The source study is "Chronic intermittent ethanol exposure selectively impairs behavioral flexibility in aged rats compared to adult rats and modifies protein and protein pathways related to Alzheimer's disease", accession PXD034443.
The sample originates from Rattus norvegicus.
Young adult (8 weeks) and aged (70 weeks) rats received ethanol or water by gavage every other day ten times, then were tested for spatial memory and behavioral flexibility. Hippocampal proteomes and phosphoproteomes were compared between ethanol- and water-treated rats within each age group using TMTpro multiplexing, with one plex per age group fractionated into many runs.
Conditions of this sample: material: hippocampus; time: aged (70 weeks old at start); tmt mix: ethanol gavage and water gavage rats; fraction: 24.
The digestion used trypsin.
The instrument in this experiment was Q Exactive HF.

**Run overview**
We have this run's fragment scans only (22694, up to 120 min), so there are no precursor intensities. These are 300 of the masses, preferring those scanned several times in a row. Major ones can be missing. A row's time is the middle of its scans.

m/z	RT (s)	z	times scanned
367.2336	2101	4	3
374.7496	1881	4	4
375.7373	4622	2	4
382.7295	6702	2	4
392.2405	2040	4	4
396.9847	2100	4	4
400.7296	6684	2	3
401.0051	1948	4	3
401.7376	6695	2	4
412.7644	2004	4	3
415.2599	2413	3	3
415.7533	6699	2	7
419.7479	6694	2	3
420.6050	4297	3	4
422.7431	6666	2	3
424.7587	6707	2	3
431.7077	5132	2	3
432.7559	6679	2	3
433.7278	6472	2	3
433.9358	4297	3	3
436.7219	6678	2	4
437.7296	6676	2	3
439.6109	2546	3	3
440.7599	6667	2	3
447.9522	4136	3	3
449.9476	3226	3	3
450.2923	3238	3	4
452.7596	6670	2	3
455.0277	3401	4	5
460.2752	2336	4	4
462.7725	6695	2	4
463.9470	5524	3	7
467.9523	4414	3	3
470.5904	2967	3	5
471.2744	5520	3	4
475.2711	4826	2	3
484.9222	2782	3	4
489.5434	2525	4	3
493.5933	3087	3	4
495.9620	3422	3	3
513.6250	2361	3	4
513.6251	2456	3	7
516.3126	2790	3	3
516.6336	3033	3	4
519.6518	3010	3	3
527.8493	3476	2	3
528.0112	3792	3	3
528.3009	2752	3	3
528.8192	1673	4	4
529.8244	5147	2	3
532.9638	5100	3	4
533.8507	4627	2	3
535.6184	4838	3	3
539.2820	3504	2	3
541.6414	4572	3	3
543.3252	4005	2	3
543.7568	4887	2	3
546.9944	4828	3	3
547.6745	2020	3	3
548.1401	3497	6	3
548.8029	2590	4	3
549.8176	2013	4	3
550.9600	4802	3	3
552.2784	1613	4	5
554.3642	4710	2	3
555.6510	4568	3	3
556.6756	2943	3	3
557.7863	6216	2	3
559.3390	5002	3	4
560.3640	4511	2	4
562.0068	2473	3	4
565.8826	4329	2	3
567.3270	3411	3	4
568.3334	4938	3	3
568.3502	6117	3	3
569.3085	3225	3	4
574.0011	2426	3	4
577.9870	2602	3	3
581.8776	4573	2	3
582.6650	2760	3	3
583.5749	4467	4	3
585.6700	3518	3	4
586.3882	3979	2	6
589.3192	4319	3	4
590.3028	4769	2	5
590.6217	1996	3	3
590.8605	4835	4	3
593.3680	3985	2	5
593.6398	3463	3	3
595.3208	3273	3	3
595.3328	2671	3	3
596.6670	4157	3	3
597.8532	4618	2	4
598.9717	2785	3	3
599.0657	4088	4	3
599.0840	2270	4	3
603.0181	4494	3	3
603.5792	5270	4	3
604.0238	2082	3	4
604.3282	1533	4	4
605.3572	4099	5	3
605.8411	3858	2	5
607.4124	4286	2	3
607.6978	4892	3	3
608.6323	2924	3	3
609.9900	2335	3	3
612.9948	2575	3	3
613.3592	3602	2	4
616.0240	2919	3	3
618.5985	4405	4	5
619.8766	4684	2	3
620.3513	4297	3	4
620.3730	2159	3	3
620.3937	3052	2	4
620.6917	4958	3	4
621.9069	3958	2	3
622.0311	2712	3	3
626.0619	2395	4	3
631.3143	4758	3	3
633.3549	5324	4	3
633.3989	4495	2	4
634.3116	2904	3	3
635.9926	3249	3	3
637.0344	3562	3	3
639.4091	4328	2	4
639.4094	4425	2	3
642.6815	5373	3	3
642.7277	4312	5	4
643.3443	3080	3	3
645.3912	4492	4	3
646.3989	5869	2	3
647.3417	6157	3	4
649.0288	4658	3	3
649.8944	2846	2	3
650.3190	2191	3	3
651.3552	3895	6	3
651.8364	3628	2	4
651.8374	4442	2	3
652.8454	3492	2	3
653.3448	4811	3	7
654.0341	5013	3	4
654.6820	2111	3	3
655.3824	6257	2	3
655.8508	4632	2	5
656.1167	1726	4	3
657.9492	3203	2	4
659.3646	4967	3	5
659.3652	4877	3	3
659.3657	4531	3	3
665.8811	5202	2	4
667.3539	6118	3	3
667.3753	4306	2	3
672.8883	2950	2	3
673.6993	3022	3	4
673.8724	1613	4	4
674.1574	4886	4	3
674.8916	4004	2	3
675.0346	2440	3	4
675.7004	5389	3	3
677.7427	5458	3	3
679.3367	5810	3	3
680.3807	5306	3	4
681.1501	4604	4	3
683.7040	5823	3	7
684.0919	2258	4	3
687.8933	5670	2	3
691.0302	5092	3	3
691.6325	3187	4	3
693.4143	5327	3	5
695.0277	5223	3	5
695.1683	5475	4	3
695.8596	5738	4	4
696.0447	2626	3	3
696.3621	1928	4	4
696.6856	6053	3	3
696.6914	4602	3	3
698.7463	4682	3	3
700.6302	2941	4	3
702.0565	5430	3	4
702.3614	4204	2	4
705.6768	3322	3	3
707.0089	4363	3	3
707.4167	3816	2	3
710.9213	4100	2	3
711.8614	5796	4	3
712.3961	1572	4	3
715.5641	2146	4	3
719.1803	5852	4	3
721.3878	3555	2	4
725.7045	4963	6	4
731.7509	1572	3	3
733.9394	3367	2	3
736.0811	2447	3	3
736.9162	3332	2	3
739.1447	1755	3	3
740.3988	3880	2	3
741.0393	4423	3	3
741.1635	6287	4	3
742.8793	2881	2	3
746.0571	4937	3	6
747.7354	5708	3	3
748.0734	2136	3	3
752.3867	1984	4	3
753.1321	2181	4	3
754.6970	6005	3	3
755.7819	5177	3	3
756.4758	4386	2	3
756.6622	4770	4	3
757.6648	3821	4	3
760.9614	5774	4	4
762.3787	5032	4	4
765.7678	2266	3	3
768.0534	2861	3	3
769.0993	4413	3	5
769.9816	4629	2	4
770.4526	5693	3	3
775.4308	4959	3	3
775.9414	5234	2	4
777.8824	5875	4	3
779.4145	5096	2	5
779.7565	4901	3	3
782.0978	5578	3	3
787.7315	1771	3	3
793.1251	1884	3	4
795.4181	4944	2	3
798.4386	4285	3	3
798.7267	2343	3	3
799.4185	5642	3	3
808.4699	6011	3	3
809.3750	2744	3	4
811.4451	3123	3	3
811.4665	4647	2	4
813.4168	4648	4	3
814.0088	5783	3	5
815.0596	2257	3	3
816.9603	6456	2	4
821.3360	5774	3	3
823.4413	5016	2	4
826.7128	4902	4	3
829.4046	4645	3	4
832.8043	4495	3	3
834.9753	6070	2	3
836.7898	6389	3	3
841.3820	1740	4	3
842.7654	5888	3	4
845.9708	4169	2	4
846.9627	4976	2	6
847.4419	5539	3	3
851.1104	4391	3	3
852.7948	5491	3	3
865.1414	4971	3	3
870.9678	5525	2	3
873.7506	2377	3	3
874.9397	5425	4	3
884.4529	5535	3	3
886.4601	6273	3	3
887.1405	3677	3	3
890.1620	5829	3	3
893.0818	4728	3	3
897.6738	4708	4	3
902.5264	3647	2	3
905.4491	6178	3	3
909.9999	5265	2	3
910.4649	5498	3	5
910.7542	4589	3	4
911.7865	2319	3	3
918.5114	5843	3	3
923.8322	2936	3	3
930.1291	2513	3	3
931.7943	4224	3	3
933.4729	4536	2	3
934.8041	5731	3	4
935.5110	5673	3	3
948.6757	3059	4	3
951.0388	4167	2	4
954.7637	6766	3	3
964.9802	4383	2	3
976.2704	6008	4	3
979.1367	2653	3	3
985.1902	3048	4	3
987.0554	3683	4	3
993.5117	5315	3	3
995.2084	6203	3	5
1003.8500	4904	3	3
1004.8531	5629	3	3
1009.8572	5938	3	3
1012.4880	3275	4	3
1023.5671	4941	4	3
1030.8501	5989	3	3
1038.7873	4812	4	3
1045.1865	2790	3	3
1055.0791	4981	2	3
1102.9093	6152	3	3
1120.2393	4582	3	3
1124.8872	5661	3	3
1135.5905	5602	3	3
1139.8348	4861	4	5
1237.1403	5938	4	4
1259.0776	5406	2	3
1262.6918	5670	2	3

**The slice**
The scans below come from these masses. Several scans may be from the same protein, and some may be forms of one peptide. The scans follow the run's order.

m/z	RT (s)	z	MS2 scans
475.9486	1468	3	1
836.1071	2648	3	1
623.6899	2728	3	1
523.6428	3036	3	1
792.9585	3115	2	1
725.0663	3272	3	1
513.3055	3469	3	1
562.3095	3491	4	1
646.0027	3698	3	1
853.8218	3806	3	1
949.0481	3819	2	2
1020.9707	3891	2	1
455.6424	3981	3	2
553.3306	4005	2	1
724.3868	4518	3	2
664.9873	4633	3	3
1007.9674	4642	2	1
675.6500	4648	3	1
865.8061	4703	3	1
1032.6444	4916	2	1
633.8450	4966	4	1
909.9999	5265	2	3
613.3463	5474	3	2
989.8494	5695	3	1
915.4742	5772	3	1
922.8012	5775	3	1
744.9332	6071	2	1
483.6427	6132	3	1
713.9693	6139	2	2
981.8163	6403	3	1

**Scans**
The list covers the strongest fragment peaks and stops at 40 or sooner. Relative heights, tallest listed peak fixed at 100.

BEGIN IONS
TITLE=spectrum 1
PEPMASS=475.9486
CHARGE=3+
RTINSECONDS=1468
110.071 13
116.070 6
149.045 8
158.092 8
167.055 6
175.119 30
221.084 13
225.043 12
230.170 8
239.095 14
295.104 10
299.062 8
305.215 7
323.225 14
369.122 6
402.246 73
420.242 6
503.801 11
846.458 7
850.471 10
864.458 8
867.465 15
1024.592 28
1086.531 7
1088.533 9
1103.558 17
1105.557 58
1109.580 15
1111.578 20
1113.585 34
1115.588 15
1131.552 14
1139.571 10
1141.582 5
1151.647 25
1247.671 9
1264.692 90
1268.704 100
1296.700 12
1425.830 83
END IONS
Proposed sequence: (+304.21)-DK(+304.21)GDAGVR
Assignment confidence: 90%
Source protein: D-beta-hydroxybutyrate dehydrogenase, mitochondrial (Bdh1, P29147)
Ion assignments: {"175.12": "y1", "402.25": "y4", "503.80": "y7++", "420.24": "b1", "1024.59": "b4", "158.09": "y1-NH3", "1425.83": "precursor", "305.22": "cleaved tag"}

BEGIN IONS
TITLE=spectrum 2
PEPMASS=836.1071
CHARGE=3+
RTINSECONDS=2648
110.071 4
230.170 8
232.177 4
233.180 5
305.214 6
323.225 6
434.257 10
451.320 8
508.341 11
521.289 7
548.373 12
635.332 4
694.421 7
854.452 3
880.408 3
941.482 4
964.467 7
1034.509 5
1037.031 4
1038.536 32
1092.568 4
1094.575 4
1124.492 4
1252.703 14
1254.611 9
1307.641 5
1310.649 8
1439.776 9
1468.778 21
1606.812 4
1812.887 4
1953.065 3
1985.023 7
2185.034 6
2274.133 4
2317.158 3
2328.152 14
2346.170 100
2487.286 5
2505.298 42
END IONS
Proposed sequence: (+304.21)-ESPSK(+304.21)DSEPSC(+57.02)WGK(+304.21)
Assignment confidence: 99%
Source protein: Plakophilin 4 (Pkp4, F1M2K6)
Ion assignments: {"451.32": "y1", "508.34": "y2", "694.42": "y3", "854.45": "y4", "941.48": "y5", "1038.54": "y6", "1254.61": "y8", "1037.03": "y13++", "434.26": "b1", "521.29": "b2", "1252.70": "b6", "1468.78": "b8", "1812.89": "b11", "305.21": "cleaved tag"}

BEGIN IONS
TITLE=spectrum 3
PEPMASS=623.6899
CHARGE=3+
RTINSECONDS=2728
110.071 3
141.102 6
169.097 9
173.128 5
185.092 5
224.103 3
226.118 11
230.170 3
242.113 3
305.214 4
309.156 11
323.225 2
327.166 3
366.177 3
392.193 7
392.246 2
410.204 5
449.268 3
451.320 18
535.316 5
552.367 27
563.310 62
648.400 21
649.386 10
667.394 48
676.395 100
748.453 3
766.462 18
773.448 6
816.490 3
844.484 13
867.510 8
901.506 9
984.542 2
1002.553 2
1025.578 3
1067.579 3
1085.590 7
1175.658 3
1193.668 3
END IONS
Proposed sequence: (+304.21)-SGNIPAGTTVDTK(+304.21)
Assignment confidence: 99%
Source protein: Protein argonaute-2 (Ago2, Q9QZ81)
Ion assignments: {"451.32": "y1", "552.37": "y2", "667.39": "y3", "766.46": "y4", "867.51": "y5", "1025.58": "y7", "1193.67": "y9", "392.25": "b1", "449.27": "b2", "563.31": "b3", "676.40": "b4", "773.45": "b5", "844.48": "b6", "901.51": "b7", "1002.55": "b8", "649.39": "y3-H2O", "748.45": "y4-H2O", "1175.66": "y9-H2O", "984.54": "b8-H2O", "1085.59": "b9-H2O", "535.32": "a3", "648.40": "a4", "816.49": "a6", "141.10": "int(PA-CO)", "169.10": "int(PA)", "226.12": "int(PAG)", "327.17": "int(PAGT)", "305.21": "cleaved tag"}

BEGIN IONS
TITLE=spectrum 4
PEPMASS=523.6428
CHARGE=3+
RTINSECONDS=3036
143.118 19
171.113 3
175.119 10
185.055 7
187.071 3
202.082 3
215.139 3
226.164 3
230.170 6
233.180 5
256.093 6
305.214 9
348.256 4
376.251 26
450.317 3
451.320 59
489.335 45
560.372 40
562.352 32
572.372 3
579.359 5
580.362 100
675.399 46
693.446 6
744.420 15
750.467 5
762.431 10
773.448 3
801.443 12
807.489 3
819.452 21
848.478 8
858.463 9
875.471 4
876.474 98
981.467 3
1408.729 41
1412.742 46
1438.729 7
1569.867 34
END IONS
Proposed sequence: (+304.21)-ALADSGGIEK(+304.21)
Assignment confidence: 99%
Source protein: Plakophilin 4 (Pkp4, F1M2K6)
Ion assignments: {"451.32": "y1", "226.16": "y1++", "580.36": "y2", "693.45": "y3", "750.47": "y4", "807.49": "y5", "376.25": "b1", "489.34": "b2", "560.37": "b3", "675.40": "b4", "762.43": "b5", "819.45": "b6", "876.47": "b7", "562.35": "y2-H2O", "744.42": "b5-H2O", "801.44": "b6-H2O", "858.46": "b7-H2O", "348.26": "a1", "848.48": "a7", "143.12": "int(GI-CO)", "171.11": "int(GI)", "187.07": "int(AD)", "202.08": "int(SGG)", "305.21": "cleaved tag"}

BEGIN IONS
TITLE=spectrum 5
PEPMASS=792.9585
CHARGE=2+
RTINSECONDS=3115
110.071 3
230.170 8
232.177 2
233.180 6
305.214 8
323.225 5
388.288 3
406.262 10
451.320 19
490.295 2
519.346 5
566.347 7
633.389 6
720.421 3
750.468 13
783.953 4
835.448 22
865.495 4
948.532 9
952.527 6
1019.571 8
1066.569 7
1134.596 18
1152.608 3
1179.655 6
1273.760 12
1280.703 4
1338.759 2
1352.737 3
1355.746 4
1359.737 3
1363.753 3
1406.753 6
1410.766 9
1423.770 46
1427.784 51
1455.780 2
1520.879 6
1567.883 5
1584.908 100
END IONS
Proposed sequence: (+304.21)-TLNSDLADK(+304.21)
Assignment confidence: 99%
Source protein: Synaptojanin-1 (Synj1, Q62910)
Ion assignments: {"451.32": "y1", "566.35": "y2", "750.47": "y4", "865.50": "y5", "952.53": "y6", "1066.57": "y7", "1179.66": "y8", "406.26": "b1", "519.35": "b2", "633.39": "b3", "720.42": "b4", "835.45": "b5", "948.53": "b6", "1019.57": "b7", "1134.60": "b8", "783.95": "precursor-H2O++", "1584.91": "precursor", "305.21": "cleaved tag"}

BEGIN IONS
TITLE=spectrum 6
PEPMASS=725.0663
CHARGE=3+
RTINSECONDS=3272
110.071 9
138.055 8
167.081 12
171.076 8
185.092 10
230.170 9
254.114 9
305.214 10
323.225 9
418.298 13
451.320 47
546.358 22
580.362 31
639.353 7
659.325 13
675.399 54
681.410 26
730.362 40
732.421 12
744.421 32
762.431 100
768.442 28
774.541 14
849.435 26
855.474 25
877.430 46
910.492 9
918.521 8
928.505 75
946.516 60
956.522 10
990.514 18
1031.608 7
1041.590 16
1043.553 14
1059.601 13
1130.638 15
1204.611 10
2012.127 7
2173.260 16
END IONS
Proposed sequence: (+304.21)-LGAESPSIASTSSTEK(+304.21)
Assignment confidence: 99%
Source protein: Plakophilin 4 (Pkp4, F1M2K6)
Ion assignments: {"451.32": "y1", "580.36": "y2", "681.41": "y3", "768.44": "y4", "855.47": "y5", "956.52": "y6", "1043.55": "y7", "418.30": "b1", "546.36": "b3", "675.40": "b4", "762.43": "b5", "946.52": "b7", "1059.60": "b8", "1130.64": "b9", "744.42": "b5-H2O", "928.51": "b7-H2O", "1041.59": "b8-H2O", "918.52": "a7", "1031.61": "a8", "167.08": "int(SP-H2O)", "185.09": "int(SP)", "305.21": "cleaved tag"}

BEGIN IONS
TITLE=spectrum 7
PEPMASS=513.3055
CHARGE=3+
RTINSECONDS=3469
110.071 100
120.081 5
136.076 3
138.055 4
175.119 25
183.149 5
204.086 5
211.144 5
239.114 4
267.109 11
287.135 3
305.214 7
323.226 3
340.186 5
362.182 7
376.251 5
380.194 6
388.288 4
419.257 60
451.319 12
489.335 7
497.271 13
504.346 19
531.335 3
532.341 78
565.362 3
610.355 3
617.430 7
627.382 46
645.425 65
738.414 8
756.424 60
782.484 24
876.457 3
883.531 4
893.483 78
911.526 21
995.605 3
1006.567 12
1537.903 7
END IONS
Proposed sequence: (+304.21)-NIIHELPLER
Assignment confidence: 99%
Source protein: protein-serine/threonine phosphatase (Ssh2, A0ABK0L091)
Ion assignments: {"175.12": "y1", "627.38": "y5", "756.42": "y6", "893.48": "y7", "1006.57": "y8", "419.26": "b1", "532.34": "b2", "645.43": "b3", "782.48": "b4", "911.53": "b5", "287.14": "y2-NH3", "497.27": "y4-NH3", "610.36": "y5-NH3", "738.41": "y6-H2O", "876.46": "y7-NH3", "504.35": "a2", "617.43": "a3", "883.53": "a5", "1537.90": "precursor", "183.15": "int(LP-CO)", "211.14": "int(LP)", "239.11": "int(HE-CO)", "267.11": "int(HE)", "340.19": "int(ELP)", "362.18": "int(IHE-H2O)", "380.19": "int(IHE)", "110.07": "H immonium", "305.21": "cleaved tag"}

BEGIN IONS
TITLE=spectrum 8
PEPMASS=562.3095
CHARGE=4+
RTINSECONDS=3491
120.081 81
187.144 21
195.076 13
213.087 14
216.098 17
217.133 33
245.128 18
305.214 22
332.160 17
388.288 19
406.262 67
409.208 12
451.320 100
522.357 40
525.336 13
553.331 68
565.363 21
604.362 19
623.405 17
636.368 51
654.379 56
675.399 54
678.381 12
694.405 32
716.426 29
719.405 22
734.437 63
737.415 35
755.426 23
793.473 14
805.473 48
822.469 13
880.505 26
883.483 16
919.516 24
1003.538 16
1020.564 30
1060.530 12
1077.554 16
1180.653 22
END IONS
Proposed sequence: no peptide assigned

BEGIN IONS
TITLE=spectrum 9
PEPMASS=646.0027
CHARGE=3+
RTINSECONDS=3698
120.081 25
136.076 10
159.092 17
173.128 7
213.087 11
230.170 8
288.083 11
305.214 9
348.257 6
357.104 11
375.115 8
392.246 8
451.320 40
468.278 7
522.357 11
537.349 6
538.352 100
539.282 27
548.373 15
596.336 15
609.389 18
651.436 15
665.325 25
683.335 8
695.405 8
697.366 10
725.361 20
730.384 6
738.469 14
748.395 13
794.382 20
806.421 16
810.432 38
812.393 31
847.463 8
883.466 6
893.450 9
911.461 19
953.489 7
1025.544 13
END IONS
Proposed sequence: (+304.21)-SM(+15.99)WSVN(+0.98)GDSISK(+304.21)
Assignment confidence: 90%
Source protein: Synaptojanin-1 (Synj1, Q62910)
Ion assignments: {"451.32": "y1", "538.35": "y2", "651.44": "y3", "738.47": "y4", "1025.54": "y7", "392.25": "b1", "539.28": "b2", "725.36": "b3", "812.39": "b4", "911.46": "b5", "748.40": "b4-CH4SO", "794.38": "b4-H2O", "847.46": "b5-CH4SO", "893.45": "b5-H2O", "697.37": "a3", "883.47": "a5", "288.08": "int(N(+0.98)GD)", "375.12": "int(N(+0.98)GDS)", "159.09": "W immonium", "305.21": "cleaved tag"}

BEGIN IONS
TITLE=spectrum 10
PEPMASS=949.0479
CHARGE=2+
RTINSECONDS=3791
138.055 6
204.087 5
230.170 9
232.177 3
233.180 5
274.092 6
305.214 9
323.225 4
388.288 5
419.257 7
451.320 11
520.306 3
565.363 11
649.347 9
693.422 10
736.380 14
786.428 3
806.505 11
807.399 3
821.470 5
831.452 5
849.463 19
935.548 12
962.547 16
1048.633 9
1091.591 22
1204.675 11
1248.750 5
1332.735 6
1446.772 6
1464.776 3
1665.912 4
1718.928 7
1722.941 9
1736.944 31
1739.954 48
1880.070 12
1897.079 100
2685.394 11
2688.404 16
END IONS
Proposed sequence: (+304.21)-NTESIIELQNK(+304.21)
Assignment confidence: 99%
Source protein: Tubby protein homolog (Tub, O88808)
Ion assignments: {"451.32": "y1", "565.36": "y2", "693.42": "y3", "806.51": "y4", "935.55": "y5", "1048.63": "y6", "1248.75": "y8", "419.26": "b1", "520.31": "b2", "649.35": "b3", "736.38": "b4", "849.46": "b5", "962.55": "b6", "1091.59": "b7", "1204.68": "b8", "1332.74": "b9", "1446.77": "b10", "831.45": "b5-H2O", "821.47": "a5", "1897.08": "precursor", "305.21": "cleaved tag"}

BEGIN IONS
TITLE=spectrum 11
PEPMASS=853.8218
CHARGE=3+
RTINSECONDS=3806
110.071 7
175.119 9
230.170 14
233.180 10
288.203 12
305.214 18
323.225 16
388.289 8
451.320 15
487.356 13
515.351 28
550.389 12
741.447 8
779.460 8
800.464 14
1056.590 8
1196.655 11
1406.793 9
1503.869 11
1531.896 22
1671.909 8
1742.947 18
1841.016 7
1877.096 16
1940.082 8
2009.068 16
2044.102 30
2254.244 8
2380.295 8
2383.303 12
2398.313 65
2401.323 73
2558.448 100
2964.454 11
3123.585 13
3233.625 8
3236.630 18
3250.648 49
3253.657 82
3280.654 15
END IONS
Proposed sequence: (+304.21)-PLPEVTDEYK(+304.21)NDVK(+304.21)
Assignment confidence: 90%
Source protein: Lupus La protein homolog (Ssb, P38656)
Ion assignments: {"451.32": "y1", "550.39": "y2", "779.46": "y4", "1503.87": "y7", "515.35": "b2", "741.45": "b4", "1056.59": "b7", "487.36": "a2", "305.21": "cleaved tag"}

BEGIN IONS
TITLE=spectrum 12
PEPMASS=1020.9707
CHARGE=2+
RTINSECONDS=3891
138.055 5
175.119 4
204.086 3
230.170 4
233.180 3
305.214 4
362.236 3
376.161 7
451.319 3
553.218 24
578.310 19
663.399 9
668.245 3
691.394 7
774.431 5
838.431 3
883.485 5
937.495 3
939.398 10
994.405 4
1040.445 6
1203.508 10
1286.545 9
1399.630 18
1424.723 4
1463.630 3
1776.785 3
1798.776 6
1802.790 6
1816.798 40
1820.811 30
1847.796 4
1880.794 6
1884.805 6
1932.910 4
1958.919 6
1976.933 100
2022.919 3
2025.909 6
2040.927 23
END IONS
Proposed sequence: (+304.21)-GTDIM(+15.99)YTGTLDC(+57.02)W(+31.99)R
Assignment confidence: 90%
Source protein: ADP/ATP translocase 2 (Slc25a5, Q09073)
Ion assignments: {"175.12": "y1", "553.22": "y3", "668.25": "y4", "939.40": "y7", "1040.45": "y8", "1203.51": "y9", "1463.63": "y11", "362.24": "b1", "578.31": "b3", "691.39": "b4", "838.43": "b5", "376.16": "y2-NH3", "1286.55": "y10-CH4SO", "1399.63": "y11-CH4SO", "774.43": "b5-CH4SO", "937.50": "b6-CH4SO", "1424.72": "b11-CH4SO", "663.40": "a4", "2040.93": "precursor", "305.21": "cleaved tag"}

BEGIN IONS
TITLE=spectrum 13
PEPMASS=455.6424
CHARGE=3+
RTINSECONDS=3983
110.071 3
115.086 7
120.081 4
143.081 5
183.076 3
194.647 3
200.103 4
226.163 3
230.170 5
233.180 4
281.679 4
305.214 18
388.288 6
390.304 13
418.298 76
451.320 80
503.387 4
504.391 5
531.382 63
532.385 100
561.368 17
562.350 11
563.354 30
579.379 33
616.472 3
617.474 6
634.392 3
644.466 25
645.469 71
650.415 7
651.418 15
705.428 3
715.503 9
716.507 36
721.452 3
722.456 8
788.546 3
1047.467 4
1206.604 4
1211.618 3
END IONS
Proposed sequence: (+304.21)-LLIAAQK(+304.21)
Assignment confidence: 99%
Source protein: Erlin-2 (Erlin2, B5DEH2)
Ion assignments: {"451.32": "y1", "226.16": "y1++", "579.38": "y2", "650.42": "y3", "721.45": "y4", "418.30": "b1", "531.38": "b2", "644.47": "b3", "715.50": "b4", "561.37": "y2-H2O", "562.35": "y2-NH3", "281.68": "y2-NH3++", "390.30": "a1", "503.39": "a2", "616.47": "a3", "115.09": "int(AA-CO)", "143.08": "int(AA)", "200.10": "int(AQ)", "305.21": "cleaved tag"}

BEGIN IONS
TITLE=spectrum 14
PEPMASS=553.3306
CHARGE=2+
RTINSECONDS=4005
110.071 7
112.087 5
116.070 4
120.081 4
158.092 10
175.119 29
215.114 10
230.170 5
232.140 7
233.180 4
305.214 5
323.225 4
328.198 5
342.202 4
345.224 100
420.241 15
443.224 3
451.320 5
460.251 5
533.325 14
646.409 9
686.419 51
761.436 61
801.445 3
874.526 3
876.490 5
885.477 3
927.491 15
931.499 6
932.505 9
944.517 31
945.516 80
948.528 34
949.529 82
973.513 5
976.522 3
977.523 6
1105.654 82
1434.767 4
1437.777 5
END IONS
Proposed sequence: (+304.21)-DLLDIGR
Assignment confidence: 99%
Source protein: Complement C2 (Q7TP05)
Ion assignments: {"175.12": "y1", "232.14": "y2", "345.22": "y3", "460.25": "y4", "686.42": "y6", "420.24": "b1", "533.33": "b2", "646.41": "b3", "761.44": "b4", "874.53": "b5", "158.09": "y1-NH3", "215.11": "y2-NH3", "328.20": "y3-NH3", "443.22": "y4-NH3", "1105.65": "precursor", "342.20": "int(LLD)", "112.09": "R-NH3 immonium", "305.21": "cleaved tag"}

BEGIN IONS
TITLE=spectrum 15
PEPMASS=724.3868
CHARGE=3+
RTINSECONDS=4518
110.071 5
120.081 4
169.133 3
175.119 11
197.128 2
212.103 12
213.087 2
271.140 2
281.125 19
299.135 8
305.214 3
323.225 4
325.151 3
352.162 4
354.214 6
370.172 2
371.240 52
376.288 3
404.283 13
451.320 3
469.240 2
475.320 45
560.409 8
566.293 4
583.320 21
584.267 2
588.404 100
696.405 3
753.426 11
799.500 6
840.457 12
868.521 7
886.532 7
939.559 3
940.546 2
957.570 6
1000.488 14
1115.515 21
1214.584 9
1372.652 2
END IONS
Proposed sequence: (+304.21)-VAIPNSAVDC(+57.02)SGLPDPVR
Assignment confidence: 99%
Source protein: Similar to RIKEN cDNA 9330182L06 (Predicted), isoform CRA_a (Elapor2, A6K224)
Ion assignments: {"175.12": "y1", "371.24": "y3", "583.32": "y5", "696.41": "y6", "753.43": "y7", "840.46": "y8", "1000.49": "y9", "1115.52": "y10", "1214.58": "y11", "1372.65": "y13", "404.28": "b1", "475.32": "b2", "588.40": "b3", "799.50": "b5", "886.53": "b6", "957.57": "b7", "354.21": "y3-NH3", "469.24": "y4-NH3", "566.29": "y5-NH3", "868.52": "b6-H2O", "939.56": "b7-H2O", "940.55": "b7-NH3", "376.29": "a1", "560.41": "a3", "169.13": "int(PV-CO)", "197.13": "int(PV)", "212.10": "int(PN)", "213.09": "int(PD)", "281.13": "int(PNS-H2O)", "299.14": "int(PNS)", "370.17": "int(PNSA)", "584.27": "int(PNSAVD)", "305.21": "cleaved tag"}

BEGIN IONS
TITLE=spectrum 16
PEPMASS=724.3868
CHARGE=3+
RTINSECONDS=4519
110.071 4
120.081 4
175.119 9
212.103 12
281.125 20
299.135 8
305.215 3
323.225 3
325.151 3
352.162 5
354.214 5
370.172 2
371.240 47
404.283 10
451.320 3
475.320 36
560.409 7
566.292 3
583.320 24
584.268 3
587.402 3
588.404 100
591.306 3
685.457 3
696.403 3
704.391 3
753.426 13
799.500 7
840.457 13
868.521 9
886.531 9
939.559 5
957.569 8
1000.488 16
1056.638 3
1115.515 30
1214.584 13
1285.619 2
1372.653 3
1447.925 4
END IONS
Same precursor as scan 15 and at about the same time. Shared peaks include that scan's y5, y6, y7, y8, y9, y10, y11 and y13.
Proposed sequence: (+304.21)-VAIPNSAVDC(+57.02)SGLPDPVR
Assignment confidence: 99%
Source protein: Similar to RIKEN cDNA 9330182L06 (Predicted), isoform CRA_a (Elapor2, A6K224)
Ion assignments: {"175.12": "y1", "371.24": "y3", "583.32": "y5", "696.40": "y6", "753.43": "y7", "840.46": "y8", "1000.49": "y9", "1115.52": "y10", "1214.58": "y11", "1285.62": "y12", "1372.65": "y13", "404.28": "b1", "475.32": "b2", "588.40": "b3", "685.46": "b4", "799.50": "b5", "886.53": "b6", "957.57": "b7", "1056.64": "b8", "354.21": "y3-NH3", "566.29": "y5-NH3", "868.52": "b6-H2O", "939.56": "b7-H2O", "560.41": "a3", "212.10": "int(PN)", "281.13": "int(PNS-H2O)", "299.14": "int(PNS)", "370.17": "int(PNSA)", "584.27": "int(PNSAVD)", "305.22": "cleaved tag"}

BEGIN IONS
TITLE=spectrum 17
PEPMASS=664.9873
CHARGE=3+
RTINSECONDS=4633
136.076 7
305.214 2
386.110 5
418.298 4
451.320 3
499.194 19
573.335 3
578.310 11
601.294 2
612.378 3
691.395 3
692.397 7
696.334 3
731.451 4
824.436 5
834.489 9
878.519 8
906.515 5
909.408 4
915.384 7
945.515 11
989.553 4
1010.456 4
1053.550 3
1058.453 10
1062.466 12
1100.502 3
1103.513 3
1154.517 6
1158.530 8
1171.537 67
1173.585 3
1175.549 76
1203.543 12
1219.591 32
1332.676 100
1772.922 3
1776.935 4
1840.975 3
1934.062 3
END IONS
Proposed sequence: (+304.21)-GTDIMYTGTLDC(+57.02)WR
Assignment confidence: 60%
Source protein: ADP/ATP translocase 2 (Slc25a5, Q09073), if the peptide is right
Ion assignments: {"1171.54": "y9", "578.31": "b3", "691.40": "b4", "136.08": "Y immonium", "305.21": "cleaved tag"}

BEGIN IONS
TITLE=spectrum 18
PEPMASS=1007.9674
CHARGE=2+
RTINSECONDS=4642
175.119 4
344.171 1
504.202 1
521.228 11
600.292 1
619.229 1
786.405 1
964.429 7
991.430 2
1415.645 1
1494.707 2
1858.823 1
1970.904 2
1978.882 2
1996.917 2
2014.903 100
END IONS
Proposed sequence: (+304.21)-GTDIMYTGTLDC(+57.02)WR + a sodium ion in place of a proton (+21.982 Da) (site open)
Assignment confidence: 40%
Source protein: ADP/ATP translocase 2 (Slc25a5, Q09073), if the peptide is right
Ion assignments: {"175.12": "y1", "521.23": "y3", "1415.65": "y11", "600.29": "b3", "1494.71": "b11", "344.17": "y2-NH3", "504.20": "y3-NH3", "619.23": "y4-NH3", "991.43": "y8-NH3"}

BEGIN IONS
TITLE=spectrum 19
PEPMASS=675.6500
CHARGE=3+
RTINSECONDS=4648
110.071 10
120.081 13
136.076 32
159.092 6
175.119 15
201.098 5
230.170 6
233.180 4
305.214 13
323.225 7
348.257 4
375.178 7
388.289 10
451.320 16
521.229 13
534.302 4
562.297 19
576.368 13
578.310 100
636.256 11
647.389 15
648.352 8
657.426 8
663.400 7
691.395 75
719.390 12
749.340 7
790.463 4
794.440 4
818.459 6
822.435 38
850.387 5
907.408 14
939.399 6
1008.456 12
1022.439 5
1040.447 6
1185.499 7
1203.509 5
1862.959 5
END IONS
Proposed sequence: no peptide assigned

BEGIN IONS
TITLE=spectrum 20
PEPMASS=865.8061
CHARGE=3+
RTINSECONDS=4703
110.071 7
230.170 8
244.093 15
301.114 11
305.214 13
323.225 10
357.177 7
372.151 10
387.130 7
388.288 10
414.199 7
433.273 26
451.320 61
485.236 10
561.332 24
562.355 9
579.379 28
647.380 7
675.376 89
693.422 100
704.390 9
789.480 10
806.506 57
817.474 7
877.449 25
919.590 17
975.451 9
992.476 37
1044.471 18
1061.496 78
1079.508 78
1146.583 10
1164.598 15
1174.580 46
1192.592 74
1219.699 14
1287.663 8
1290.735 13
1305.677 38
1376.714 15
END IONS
Proposed sequence: (+304.21)-QQNW(+15.99)DSLIAGDQLINQK(+304.21)
Assignment confidence: 90%
Source protein: Synaptojanin-1 (Synj1, Q62910)
Ion assignments: {"451.32": "y1", "579.38": "y2", "693.42": "y3", "806.51": "y4", "919.59": "y5", "1219.70": "y8", "1290.74": "y9", "433.27": "b1", "561.33": "b2", "675.38": "b3", "877.45": "b4", "992.48": "b5", "1079.51": "b6", "1192.59": "b7", "1305.68": "b8", "1376.71": "b9", "562.36": "y2-NH3", "789.48": "y4-NH3", "975.45": "b5-NH3", "1061.50": "b6-H2O", "1174.58": "b7-H2O", "1287.66": "b8-H2O", "647.38": "a3", "1164.60": "a7", "244.09": "int(DQ)", "301.11": "int(GDQ)", "357.18": "int(DQL)", "372.15": "int(AGDQ)", "414.20": "int(GDQL)", "305.21": "cleaved tag"}

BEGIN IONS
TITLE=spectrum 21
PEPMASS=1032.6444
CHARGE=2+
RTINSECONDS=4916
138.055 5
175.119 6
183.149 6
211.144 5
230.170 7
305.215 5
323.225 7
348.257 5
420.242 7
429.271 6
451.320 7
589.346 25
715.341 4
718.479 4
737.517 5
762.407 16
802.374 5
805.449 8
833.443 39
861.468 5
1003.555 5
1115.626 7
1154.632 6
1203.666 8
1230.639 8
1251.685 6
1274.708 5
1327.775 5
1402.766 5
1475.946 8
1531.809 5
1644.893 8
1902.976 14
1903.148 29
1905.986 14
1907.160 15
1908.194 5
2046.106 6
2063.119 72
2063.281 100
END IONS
Proposed sequence: (+304.21)-K(+304.21)VIGILQDGFPIR
Assignment confidence: 90%
Source protein: Similar to 3110080A02Rik protein (Predicted) (Ttpal, A6JX39)
Ion assignments: {"175.12": "y1", "589.35": "y5", "1115.63": "y10", "1327.78": "y12", "737.52": "b1", "1475.95": "b8", "305.22": "cleaved tag"}

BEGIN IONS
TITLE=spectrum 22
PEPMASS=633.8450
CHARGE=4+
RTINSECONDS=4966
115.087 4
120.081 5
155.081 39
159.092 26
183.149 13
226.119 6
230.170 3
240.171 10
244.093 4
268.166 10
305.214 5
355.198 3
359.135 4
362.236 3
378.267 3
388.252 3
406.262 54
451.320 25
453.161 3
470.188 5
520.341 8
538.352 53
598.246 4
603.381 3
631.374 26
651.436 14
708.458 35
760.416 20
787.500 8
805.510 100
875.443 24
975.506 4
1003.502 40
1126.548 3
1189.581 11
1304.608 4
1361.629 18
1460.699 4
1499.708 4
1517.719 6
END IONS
Proposed sequence: (+304.21)-TPQEDQWDGVGPIPGLSK(+304.21)
Assignment confidence: 99%
Source protein: Plakophilin 4 (Pkp4, F1M2K6)
Ion assignments: {"451.32": "y1", "538.35": "y2", "651.44": "y3", "708.46": "y4", "805.51": "y5", "406.26": "b1", "631.37": "b3", "760.42": "b4", "875.44": "b5", "1003.50": "b6", "1189.58": "b7", "1304.61": "b8", "1361.63": "b9", "1460.70": "b10", "1517.72": "b11", "520.34": "y2-H2O", "787.50": "y5-H2O", "1499.71": "b11-H2O", "378.27": "a1", "603.38": "a3", "975.51": "a6", "155.08": "int(GP)", "226.12": "int(PQ)", "244.09": "int(DQ)", "268.17": "int(GPI)", "355.20": "int(PGLS)", "359.14": "int(WDG)", "470.19": "int(PQED)", "598.25": "int(PQEDQ)", "159.09": "W immonium", "305.21": "cleaved tag"}

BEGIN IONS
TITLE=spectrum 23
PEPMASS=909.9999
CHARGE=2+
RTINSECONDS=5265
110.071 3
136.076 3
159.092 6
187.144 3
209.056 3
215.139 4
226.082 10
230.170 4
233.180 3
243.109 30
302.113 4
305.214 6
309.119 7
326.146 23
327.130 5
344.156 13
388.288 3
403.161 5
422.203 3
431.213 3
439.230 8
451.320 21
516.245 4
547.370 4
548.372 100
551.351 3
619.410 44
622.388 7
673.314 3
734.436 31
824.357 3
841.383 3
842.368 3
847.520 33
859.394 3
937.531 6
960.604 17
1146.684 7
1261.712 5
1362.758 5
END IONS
Proposed sequence: NQTLTDWLLDAPK(+304.21)
Assignment confidence: 99%
Source protein: Synaptojanin-1 (Synj1, Q62910)
Ion assignments: {"451.32": "y1", "548.37": "y2", "619.41": "y3", "734.44": "y4", "847.52": "y5", "960.60": "y6", "1146.68": "y7", "1261.71": "y8", "1362.76": "y9", "243.11": "b2", "344.16": "b3", "673.31": "b6", "859.39": "b7", "226.08": "b2-NH3", "326.15": "b3-H2O", "327.13": "b3-NH3", "439.23": "b4-H2O", "841.38": "b7-H2O", "842.37": "b7-NH3", "187.14": "int(TL-CO)", "215.14": "int(TL)", "302.11": "int(DW)", "403.16": "int(TDW)", "431.21": "int(TLTD)", "516.25": "int(LTDW)", "159.09": "W immonium", "305.21": "cleaved tag"}

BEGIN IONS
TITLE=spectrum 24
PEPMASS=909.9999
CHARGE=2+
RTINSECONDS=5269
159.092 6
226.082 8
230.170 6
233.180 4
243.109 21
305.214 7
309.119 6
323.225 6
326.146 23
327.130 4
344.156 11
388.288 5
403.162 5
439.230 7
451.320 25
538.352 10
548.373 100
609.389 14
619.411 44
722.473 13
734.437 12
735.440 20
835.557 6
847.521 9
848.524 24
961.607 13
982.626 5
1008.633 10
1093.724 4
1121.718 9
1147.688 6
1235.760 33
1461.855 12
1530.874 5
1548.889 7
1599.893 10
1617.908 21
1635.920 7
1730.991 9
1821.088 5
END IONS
The same precursor as scan 23 and at about the same time. Recurring here: that scan's b2, b3, y1, y2, y3, y4 and y5.
Proposed sequence: NQTLTDWLLDAPK(+304.21)
Assignment confidence: 99%
Source protein: Synaptojanin-1 (Synj1, Q62910)
Ion assignments: {"451.32": "y1", "548.37": "y2", "619.41": "y3", "734.44": "y4", "847.52": "y5", "243.11": "b2", "344.16": "b3", "226.08": "b2-NH3", "326.15": "b3-H2O", "327.13": "b3-NH3", "439.23": "b4-H2O", "403.16": "int(TDW)", "159.09": "W immonium", "305.21": "cleaved tag"}

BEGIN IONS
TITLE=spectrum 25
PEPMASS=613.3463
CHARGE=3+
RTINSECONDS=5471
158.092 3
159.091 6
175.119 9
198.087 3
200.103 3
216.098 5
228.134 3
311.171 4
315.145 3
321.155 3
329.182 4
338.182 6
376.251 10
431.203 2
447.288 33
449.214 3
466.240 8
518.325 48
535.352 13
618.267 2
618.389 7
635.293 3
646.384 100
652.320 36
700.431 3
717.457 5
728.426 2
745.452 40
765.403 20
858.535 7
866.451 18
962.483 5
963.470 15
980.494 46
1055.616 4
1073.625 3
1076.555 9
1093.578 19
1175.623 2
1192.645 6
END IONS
Proposed sequence: (+304.21)-AAAQVLNTLWQYR
Assignment confidence: 99%
Source protein: Plakophilin 4 (Pkp4, F1M2K6)
Ion assignments: {"175.12": "y1", "338.18": "y2", "466.24": "y3", "652.32": "y4", "765.40": "y5", "866.45": "y6", "980.49": "y7", "1093.58": "y8", "1192.65": "y9", "376.25": "b1", "447.29": "b2", "518.33": "b3", "646.38": "b4", "745.45": "b5", "858.54": "b6", "1073.63": "b8", "158.09": "y1-NH3", "321.16": "y2-NH3", "449.21": "y3-NH3", "635.29": "y4-NH3", "962.48": "y7-H2O", "963.47": "y7-NH3", "1076.56": "y8-NH3", "1175.62": "y9-NH3", "728.43": "b5-NH3", "1055.62": "b8-H2O", "618.39": "a4", "717.46": "a5", "198.09": "int(NT-H2O)", "200.10": "int(AQ)", "216.10": "int(NT)", "228.13": "int(QV)", "311.17": "int(LNT-H2O)", "315.15": "int(WQ)", "329.18": "int(LNT)", "159.09": "W immonium"}

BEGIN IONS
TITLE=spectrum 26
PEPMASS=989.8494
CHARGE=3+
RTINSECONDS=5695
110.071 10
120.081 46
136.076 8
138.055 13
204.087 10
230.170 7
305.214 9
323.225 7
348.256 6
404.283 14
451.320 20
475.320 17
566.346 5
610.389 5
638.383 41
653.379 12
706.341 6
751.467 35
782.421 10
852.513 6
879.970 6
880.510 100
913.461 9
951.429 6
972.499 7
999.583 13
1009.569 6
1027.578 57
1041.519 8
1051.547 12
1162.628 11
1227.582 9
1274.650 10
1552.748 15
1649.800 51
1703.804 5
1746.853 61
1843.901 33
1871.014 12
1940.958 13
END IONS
Proposed sequence: (+304.21)-VAYIEFPPPPPLDADQMESDK(+304.21)
Assignment confidence: 99%
Source protein: Ankyrin 3 (Ank3, A0ABK0M8U1)
Ion assignments: {"451.32": "y1", "566.35": "y2", "653.38": "y3", "782.42": "y4", "913.46": "y5", "1041.52": "y6", "1227.58": "y8", "1552.75": "y11", "1649.80": "y12", "1746.85": "y13", "1843.90": "y14", "1940.96": "y15", "404.28": "b1", "475.32": "b2", "638.38": "b3", "751.47": "b4", "880.51": "b5", "1027.58": "b6", "1009.57": "b6-H2O", "610.39": "a3", "852.51": "a5", "999.58": "a6", "120.08": "F immonium", "136.08": "Y immonium", "305.21": "cleaved tag"}

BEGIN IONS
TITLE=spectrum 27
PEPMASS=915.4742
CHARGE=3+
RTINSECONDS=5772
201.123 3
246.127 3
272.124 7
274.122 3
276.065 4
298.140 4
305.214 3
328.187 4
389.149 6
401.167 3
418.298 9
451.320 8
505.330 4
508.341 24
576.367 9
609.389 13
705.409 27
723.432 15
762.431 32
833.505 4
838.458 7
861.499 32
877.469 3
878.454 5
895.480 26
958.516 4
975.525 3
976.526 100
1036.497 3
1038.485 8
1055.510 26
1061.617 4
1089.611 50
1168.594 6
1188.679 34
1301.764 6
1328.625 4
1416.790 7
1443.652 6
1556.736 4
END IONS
Proposed sequence: (+304.21)-ISAEGVDIVLDC(+57.02)LC(+57.02)GDNTGK(+304.21)
Assignment confidence: 99%
Source protein: Vesicle amine transport 1-like (Vat1l, M0R3N4)
Ion assignments: {"451.32": "y1", "508.34": "y2", "609.39": "y3", "723.43": "y4", "838.46": "y5", "895.48": "y6", "1055.51": "y7", "1168.59": "y8", "1328.63": "y9", "1443.65": "y10", "1556.74": "y11", "418.30": "b1", "505.33": "b2", "576.37": "b3", "705.41": "b4", "762.43": "b5", "861.50": "b6", "976.53": "b7", "1089.61": "b8", "1188.68": "b9", "1301.76": "b10", "1416.79": "b11", "877.47": "y6-H2O", "878.45": "y6-NH3", "1038.49": "y7-NH3", "958.52": "b7-H2O", "833.51": "a6", "1061.62": "a8", "246.13": "int(C(+57.02)L-CO)", "272.12": "int(GVD)", "274.12": "int(C(+57.02)L)", "276.07": "int(DC(+57.02))", "328.19": "int(VDI)", "389.15": "int(LDC(+57.02))", "401.17": "int(EGVD)", "305.21": "cleaved tag"}

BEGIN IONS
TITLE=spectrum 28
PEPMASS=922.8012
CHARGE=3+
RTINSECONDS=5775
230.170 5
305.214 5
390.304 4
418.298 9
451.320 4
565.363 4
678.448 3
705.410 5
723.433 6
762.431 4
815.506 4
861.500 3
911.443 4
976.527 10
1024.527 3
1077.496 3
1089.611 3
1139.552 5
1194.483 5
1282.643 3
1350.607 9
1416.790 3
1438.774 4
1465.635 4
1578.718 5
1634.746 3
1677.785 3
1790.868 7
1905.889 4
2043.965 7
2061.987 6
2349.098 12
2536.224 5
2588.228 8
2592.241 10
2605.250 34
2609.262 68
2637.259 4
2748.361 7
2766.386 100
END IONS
Proposed sequence: unidentified

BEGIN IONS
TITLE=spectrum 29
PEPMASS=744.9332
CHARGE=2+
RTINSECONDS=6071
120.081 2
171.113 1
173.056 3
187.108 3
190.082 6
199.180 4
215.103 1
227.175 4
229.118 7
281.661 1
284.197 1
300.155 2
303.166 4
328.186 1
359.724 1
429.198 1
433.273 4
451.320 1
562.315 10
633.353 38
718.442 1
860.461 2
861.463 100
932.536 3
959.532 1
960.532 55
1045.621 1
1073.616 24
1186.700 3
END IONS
Proposed sequence: (+304.21)-QEAIDVLLLGN
Assignment confidence: 99%
Source protein: Synaptojanin-1 (Synj1, Q62910)
Ion assignments: {"190.08": "y2", "303.17": "y3", "433.27": "b1", "562.32": "b2", "633.35": "b3", "861.46": "b5", "960.53": "b6", "1073.62": "b7", "1186.70": "b8", "173.06": "y2-NH3", "932.54": "a6", "1045.62": "a7", "171.11": "int(LG)", "187.11": "int(DV-CO)", "199.18": "int(LL-CO)", "215.10": "int(DV)", "227.18": "int(LL)", "229.12": "int(ID)", "284.20": "int(LLG)", "300.16": "int(AID)", "328.19": "int(IDV)", "429.20": "int(EAID)"}

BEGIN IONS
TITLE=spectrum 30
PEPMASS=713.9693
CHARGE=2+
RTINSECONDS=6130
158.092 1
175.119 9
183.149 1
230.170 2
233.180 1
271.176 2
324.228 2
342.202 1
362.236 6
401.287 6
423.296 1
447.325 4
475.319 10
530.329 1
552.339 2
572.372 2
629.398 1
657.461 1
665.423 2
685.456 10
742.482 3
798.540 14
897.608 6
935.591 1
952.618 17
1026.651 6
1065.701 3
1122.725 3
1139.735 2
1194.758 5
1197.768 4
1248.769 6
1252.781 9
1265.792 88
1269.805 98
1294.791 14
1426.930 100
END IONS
Proposed sequence: (+304.21)-GLPILVELLR
Assignment confidence: 99%
Source protein: Plakophilin 4 (Pkp4, F1M2K6)
Ion assignments: {"175.12": "y1", "401.29": "y3", "530.33": "y4", "629.40": "y5", "742.48": "y6", "952.62": "y8", "1065.70": "y9", "362.24": "b1", "475.32": "b2", "572.37": "b3", "685.46": "b4", "798.54": "b5", "897.61": "b6", "1026.65": "b7", "1139.74": "b8", "158.09": "y1-NH3", "271.18": "y2-NH3", "935.59": "y8-NH3", "447.33": "a2", "657.46": "a4", "1426.93": "precursor", "324.23": "int(LPI)", "342.20": "int(LVE)", "423.30": "int(PILV)", "552.34": "int(PILVE)", "665.42": "int(PILVEL)"}

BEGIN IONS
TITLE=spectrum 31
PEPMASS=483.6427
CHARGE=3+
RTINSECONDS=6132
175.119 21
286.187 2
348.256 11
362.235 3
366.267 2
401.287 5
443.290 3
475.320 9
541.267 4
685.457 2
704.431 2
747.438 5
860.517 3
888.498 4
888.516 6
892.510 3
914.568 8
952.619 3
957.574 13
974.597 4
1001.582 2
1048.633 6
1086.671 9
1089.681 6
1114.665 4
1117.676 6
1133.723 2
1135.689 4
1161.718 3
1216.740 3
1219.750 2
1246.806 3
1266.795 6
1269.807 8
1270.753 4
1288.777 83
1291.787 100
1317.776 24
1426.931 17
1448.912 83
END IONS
Against scan 30, this peptide measures about 21.98 Da heavier. Shared peaks include scan 30's b1, b2, b4, y1 and y3. Shifted by that mass: that scan's b7 to 1048.63, b8 to 1161.72, y8 to 974.60.
Proposed sequence: (+304.21)-GLPILVELLR and a sodium ion in place of a proton (+21.982 Da), position not fixed by the fragments
Assignment confidence: 90%
Source protein: Plakophilin 4 (Pkp4, F1M2K6)
Ion assignments: {"175.12": "y1", "401.29": "y3", "974.60": "y8", "362.24": "b1", "475.32": "b2", "685.46": "b4", "1048.63": "b7", "1161.72": "b8", "747.44": "y6-NH3", "860.52": "y7-NH3", "957.57": "y8-NH3", "1133.72": "a8", "1448.91": "precursor"}

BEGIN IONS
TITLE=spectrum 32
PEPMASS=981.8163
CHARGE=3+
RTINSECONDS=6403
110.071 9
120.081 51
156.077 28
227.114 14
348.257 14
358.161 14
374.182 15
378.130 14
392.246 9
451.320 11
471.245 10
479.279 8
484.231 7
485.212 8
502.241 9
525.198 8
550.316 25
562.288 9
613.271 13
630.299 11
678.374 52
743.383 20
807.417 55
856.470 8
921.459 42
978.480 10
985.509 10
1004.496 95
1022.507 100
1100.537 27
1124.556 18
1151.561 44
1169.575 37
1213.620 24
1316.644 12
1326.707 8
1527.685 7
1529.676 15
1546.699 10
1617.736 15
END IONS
Proposed sequence: (+304.21)-SSAQENTFFDDALIDELLQQFAH
Assignment confidence: 99%
Source protein: Synaptojanin-1 (Synj1, Q62910)
Ion assignments: {"156.08": "y1", "227.11": "y2", "374.18": "y3", "502.24": "y4", "630.30": "y5", "743.38": "y6", "856.47": "y7", "985.51": "y8", "1100.54": "y9", "1213.62": "y10", "1326.71": "y11", "392.25": "b1", "479.28": "b2", "550.32": "b3", "678.37": "b4", "807.42": "b5", "921.46": "b6", "1022.51": "b7", "1169.58": "b8", "1316.64": "b9", "1546.70": "b11", "1617.74": "b12", "484.23": "y4-H2O", "485.21": "y4-NH3", "613.27": "y5-NH3", "1004.50": "b7-H2O", "1151.56": "b8-H2O", "1529.68": "b11-NH3", "358.16": "int(IDE)", "378.13": "int(FDD)", "471.25": "int(LIDE)", "525.20": "int(FFDD)", "110.07": "H immonium", "120.08": "F immonium"}

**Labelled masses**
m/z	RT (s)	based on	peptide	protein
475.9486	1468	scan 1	(+304.21)-DK(+304.21)GDAGVR	Bdh1
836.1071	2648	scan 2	(+304.21)-ESPSK(+304.21)DSEPSC(+57.02)WGK(+304.21)	Pkp4
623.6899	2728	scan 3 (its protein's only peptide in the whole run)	(+304.21)-SGNIPAGTTVDTK(+304.21)	Ago2 (rests on one peptide)
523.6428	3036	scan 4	(+304.21)-ALADSGGIEK(+304.21)	Pkp4
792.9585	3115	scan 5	(+304.21)-TLNSDLADK(+304.21)	Synj1
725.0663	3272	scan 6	(+304.21)-LGAESPSIASTSSTEK(+304.21)	Pkp4
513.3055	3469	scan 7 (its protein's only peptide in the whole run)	(+304.21)-NIIHELPLER	Ssh2 (rests on one peptide)
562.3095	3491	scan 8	no label	-
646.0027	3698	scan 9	(+304.21)-SM(+15.99)WSVN(+0.98)GDSISK(+304.21)	Synj1
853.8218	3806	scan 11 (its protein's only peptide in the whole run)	(+304.21)-PLPEVTDEYK(+304.21)NDVK(+304.21)	Ssb (rests on one peptide)
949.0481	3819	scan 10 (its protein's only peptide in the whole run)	(+304.21)-NTESIIELQNK(+304.21)	Tub (rests on one peptide)
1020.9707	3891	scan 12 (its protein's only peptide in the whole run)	(+304.21)-GTDIM(+15.99)YTGTLDC(+57.02)W(+31.99)R	Slc25a5 (rests on one peptide)
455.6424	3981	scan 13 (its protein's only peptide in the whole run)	(+304.21)-LLIAAQK(+304.21)	Erlin2 (rests on one peptide)
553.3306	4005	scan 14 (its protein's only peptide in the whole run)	(+304.21)-DLLDIGR	Complement C2 (Q7TP05) (rests on one peptide)
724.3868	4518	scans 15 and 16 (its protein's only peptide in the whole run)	(+304.21)-VAIPNSAVDC(+57.02)SGLPDPVR	Elapor2 (rests on one peptide)
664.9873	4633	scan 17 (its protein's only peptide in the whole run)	(+304.21)-GTDIMYTGTLDC(+57.02)WR (uncertain)	Slc25a5, if the peptide is right (rests on one peptide)
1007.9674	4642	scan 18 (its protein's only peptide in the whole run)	(+304.21)-GTDIMYTGTLDC(+57.02)WR and a sodium ion in place of a proton (+21.982 Da), position not fixed by the fragments (only a guess)	Slc25a5, if the peptide is right (rests on one peptide)
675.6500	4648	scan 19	no label	-
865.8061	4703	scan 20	(+304.21)-QQNW(+15.99)DSLIAGDQLINQK(+304.21)	Synj1
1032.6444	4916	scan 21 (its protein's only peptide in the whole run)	(+304.21)-K(+304.21)VIGILQDGFPIR	Ttpal (rests on one peptide)
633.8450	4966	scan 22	(+304.21)-TPQEDQWDGVGPIPGLSK(+304.21)	Pkp4
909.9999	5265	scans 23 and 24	NQTLTDWLLDAPK(+304.21)	Synj1
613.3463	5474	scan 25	(+304.21)-AAAQVLNTLWQYR	Pkp4
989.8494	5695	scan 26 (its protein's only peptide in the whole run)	(+304.21)-VAYIEFPPPPPLDADQMESDK(+304.21)	Ank3 (rests on one peptide)
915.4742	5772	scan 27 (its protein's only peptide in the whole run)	(+304.21)-ISAEGVDIVLDC(+57.02)LC(+57.02)GDNTGK(+304.21)	Vat1l (rests on one peptide)
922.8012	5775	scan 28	no label	-
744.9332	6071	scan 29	(+304.21)-QEAIDVLLLGN	Synj1
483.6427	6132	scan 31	(+304.21)-GLPILVELLR plus a sodium ion in place of a proton (+21.982 Da), site not determined	Pkp4
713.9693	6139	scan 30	(+304.21)-GLPILVELLR	Pkp4
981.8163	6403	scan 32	(+304.21)-SSAQENTFFDDALIDELLQQFAH	Synj1

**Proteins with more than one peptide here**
- Scans 2, 4, 6, 22, 25, 30 and 31: 6 peptides of Plakophilin 4 (Pkp4, F1M2K6). These scans cover residues 29-44, 730-743, 751-768, 828-837, 910-919 and 938-950 of its 1146 residues.
- Scans 5, 9, 20, 23, 24, 29 and 32: 6 peptides of Synaptojanin-1 (Synj1, Q62910). These scans cover residues 427-438, 473-492, 555-567, 748-764 and 902-924 of its 1574 residues.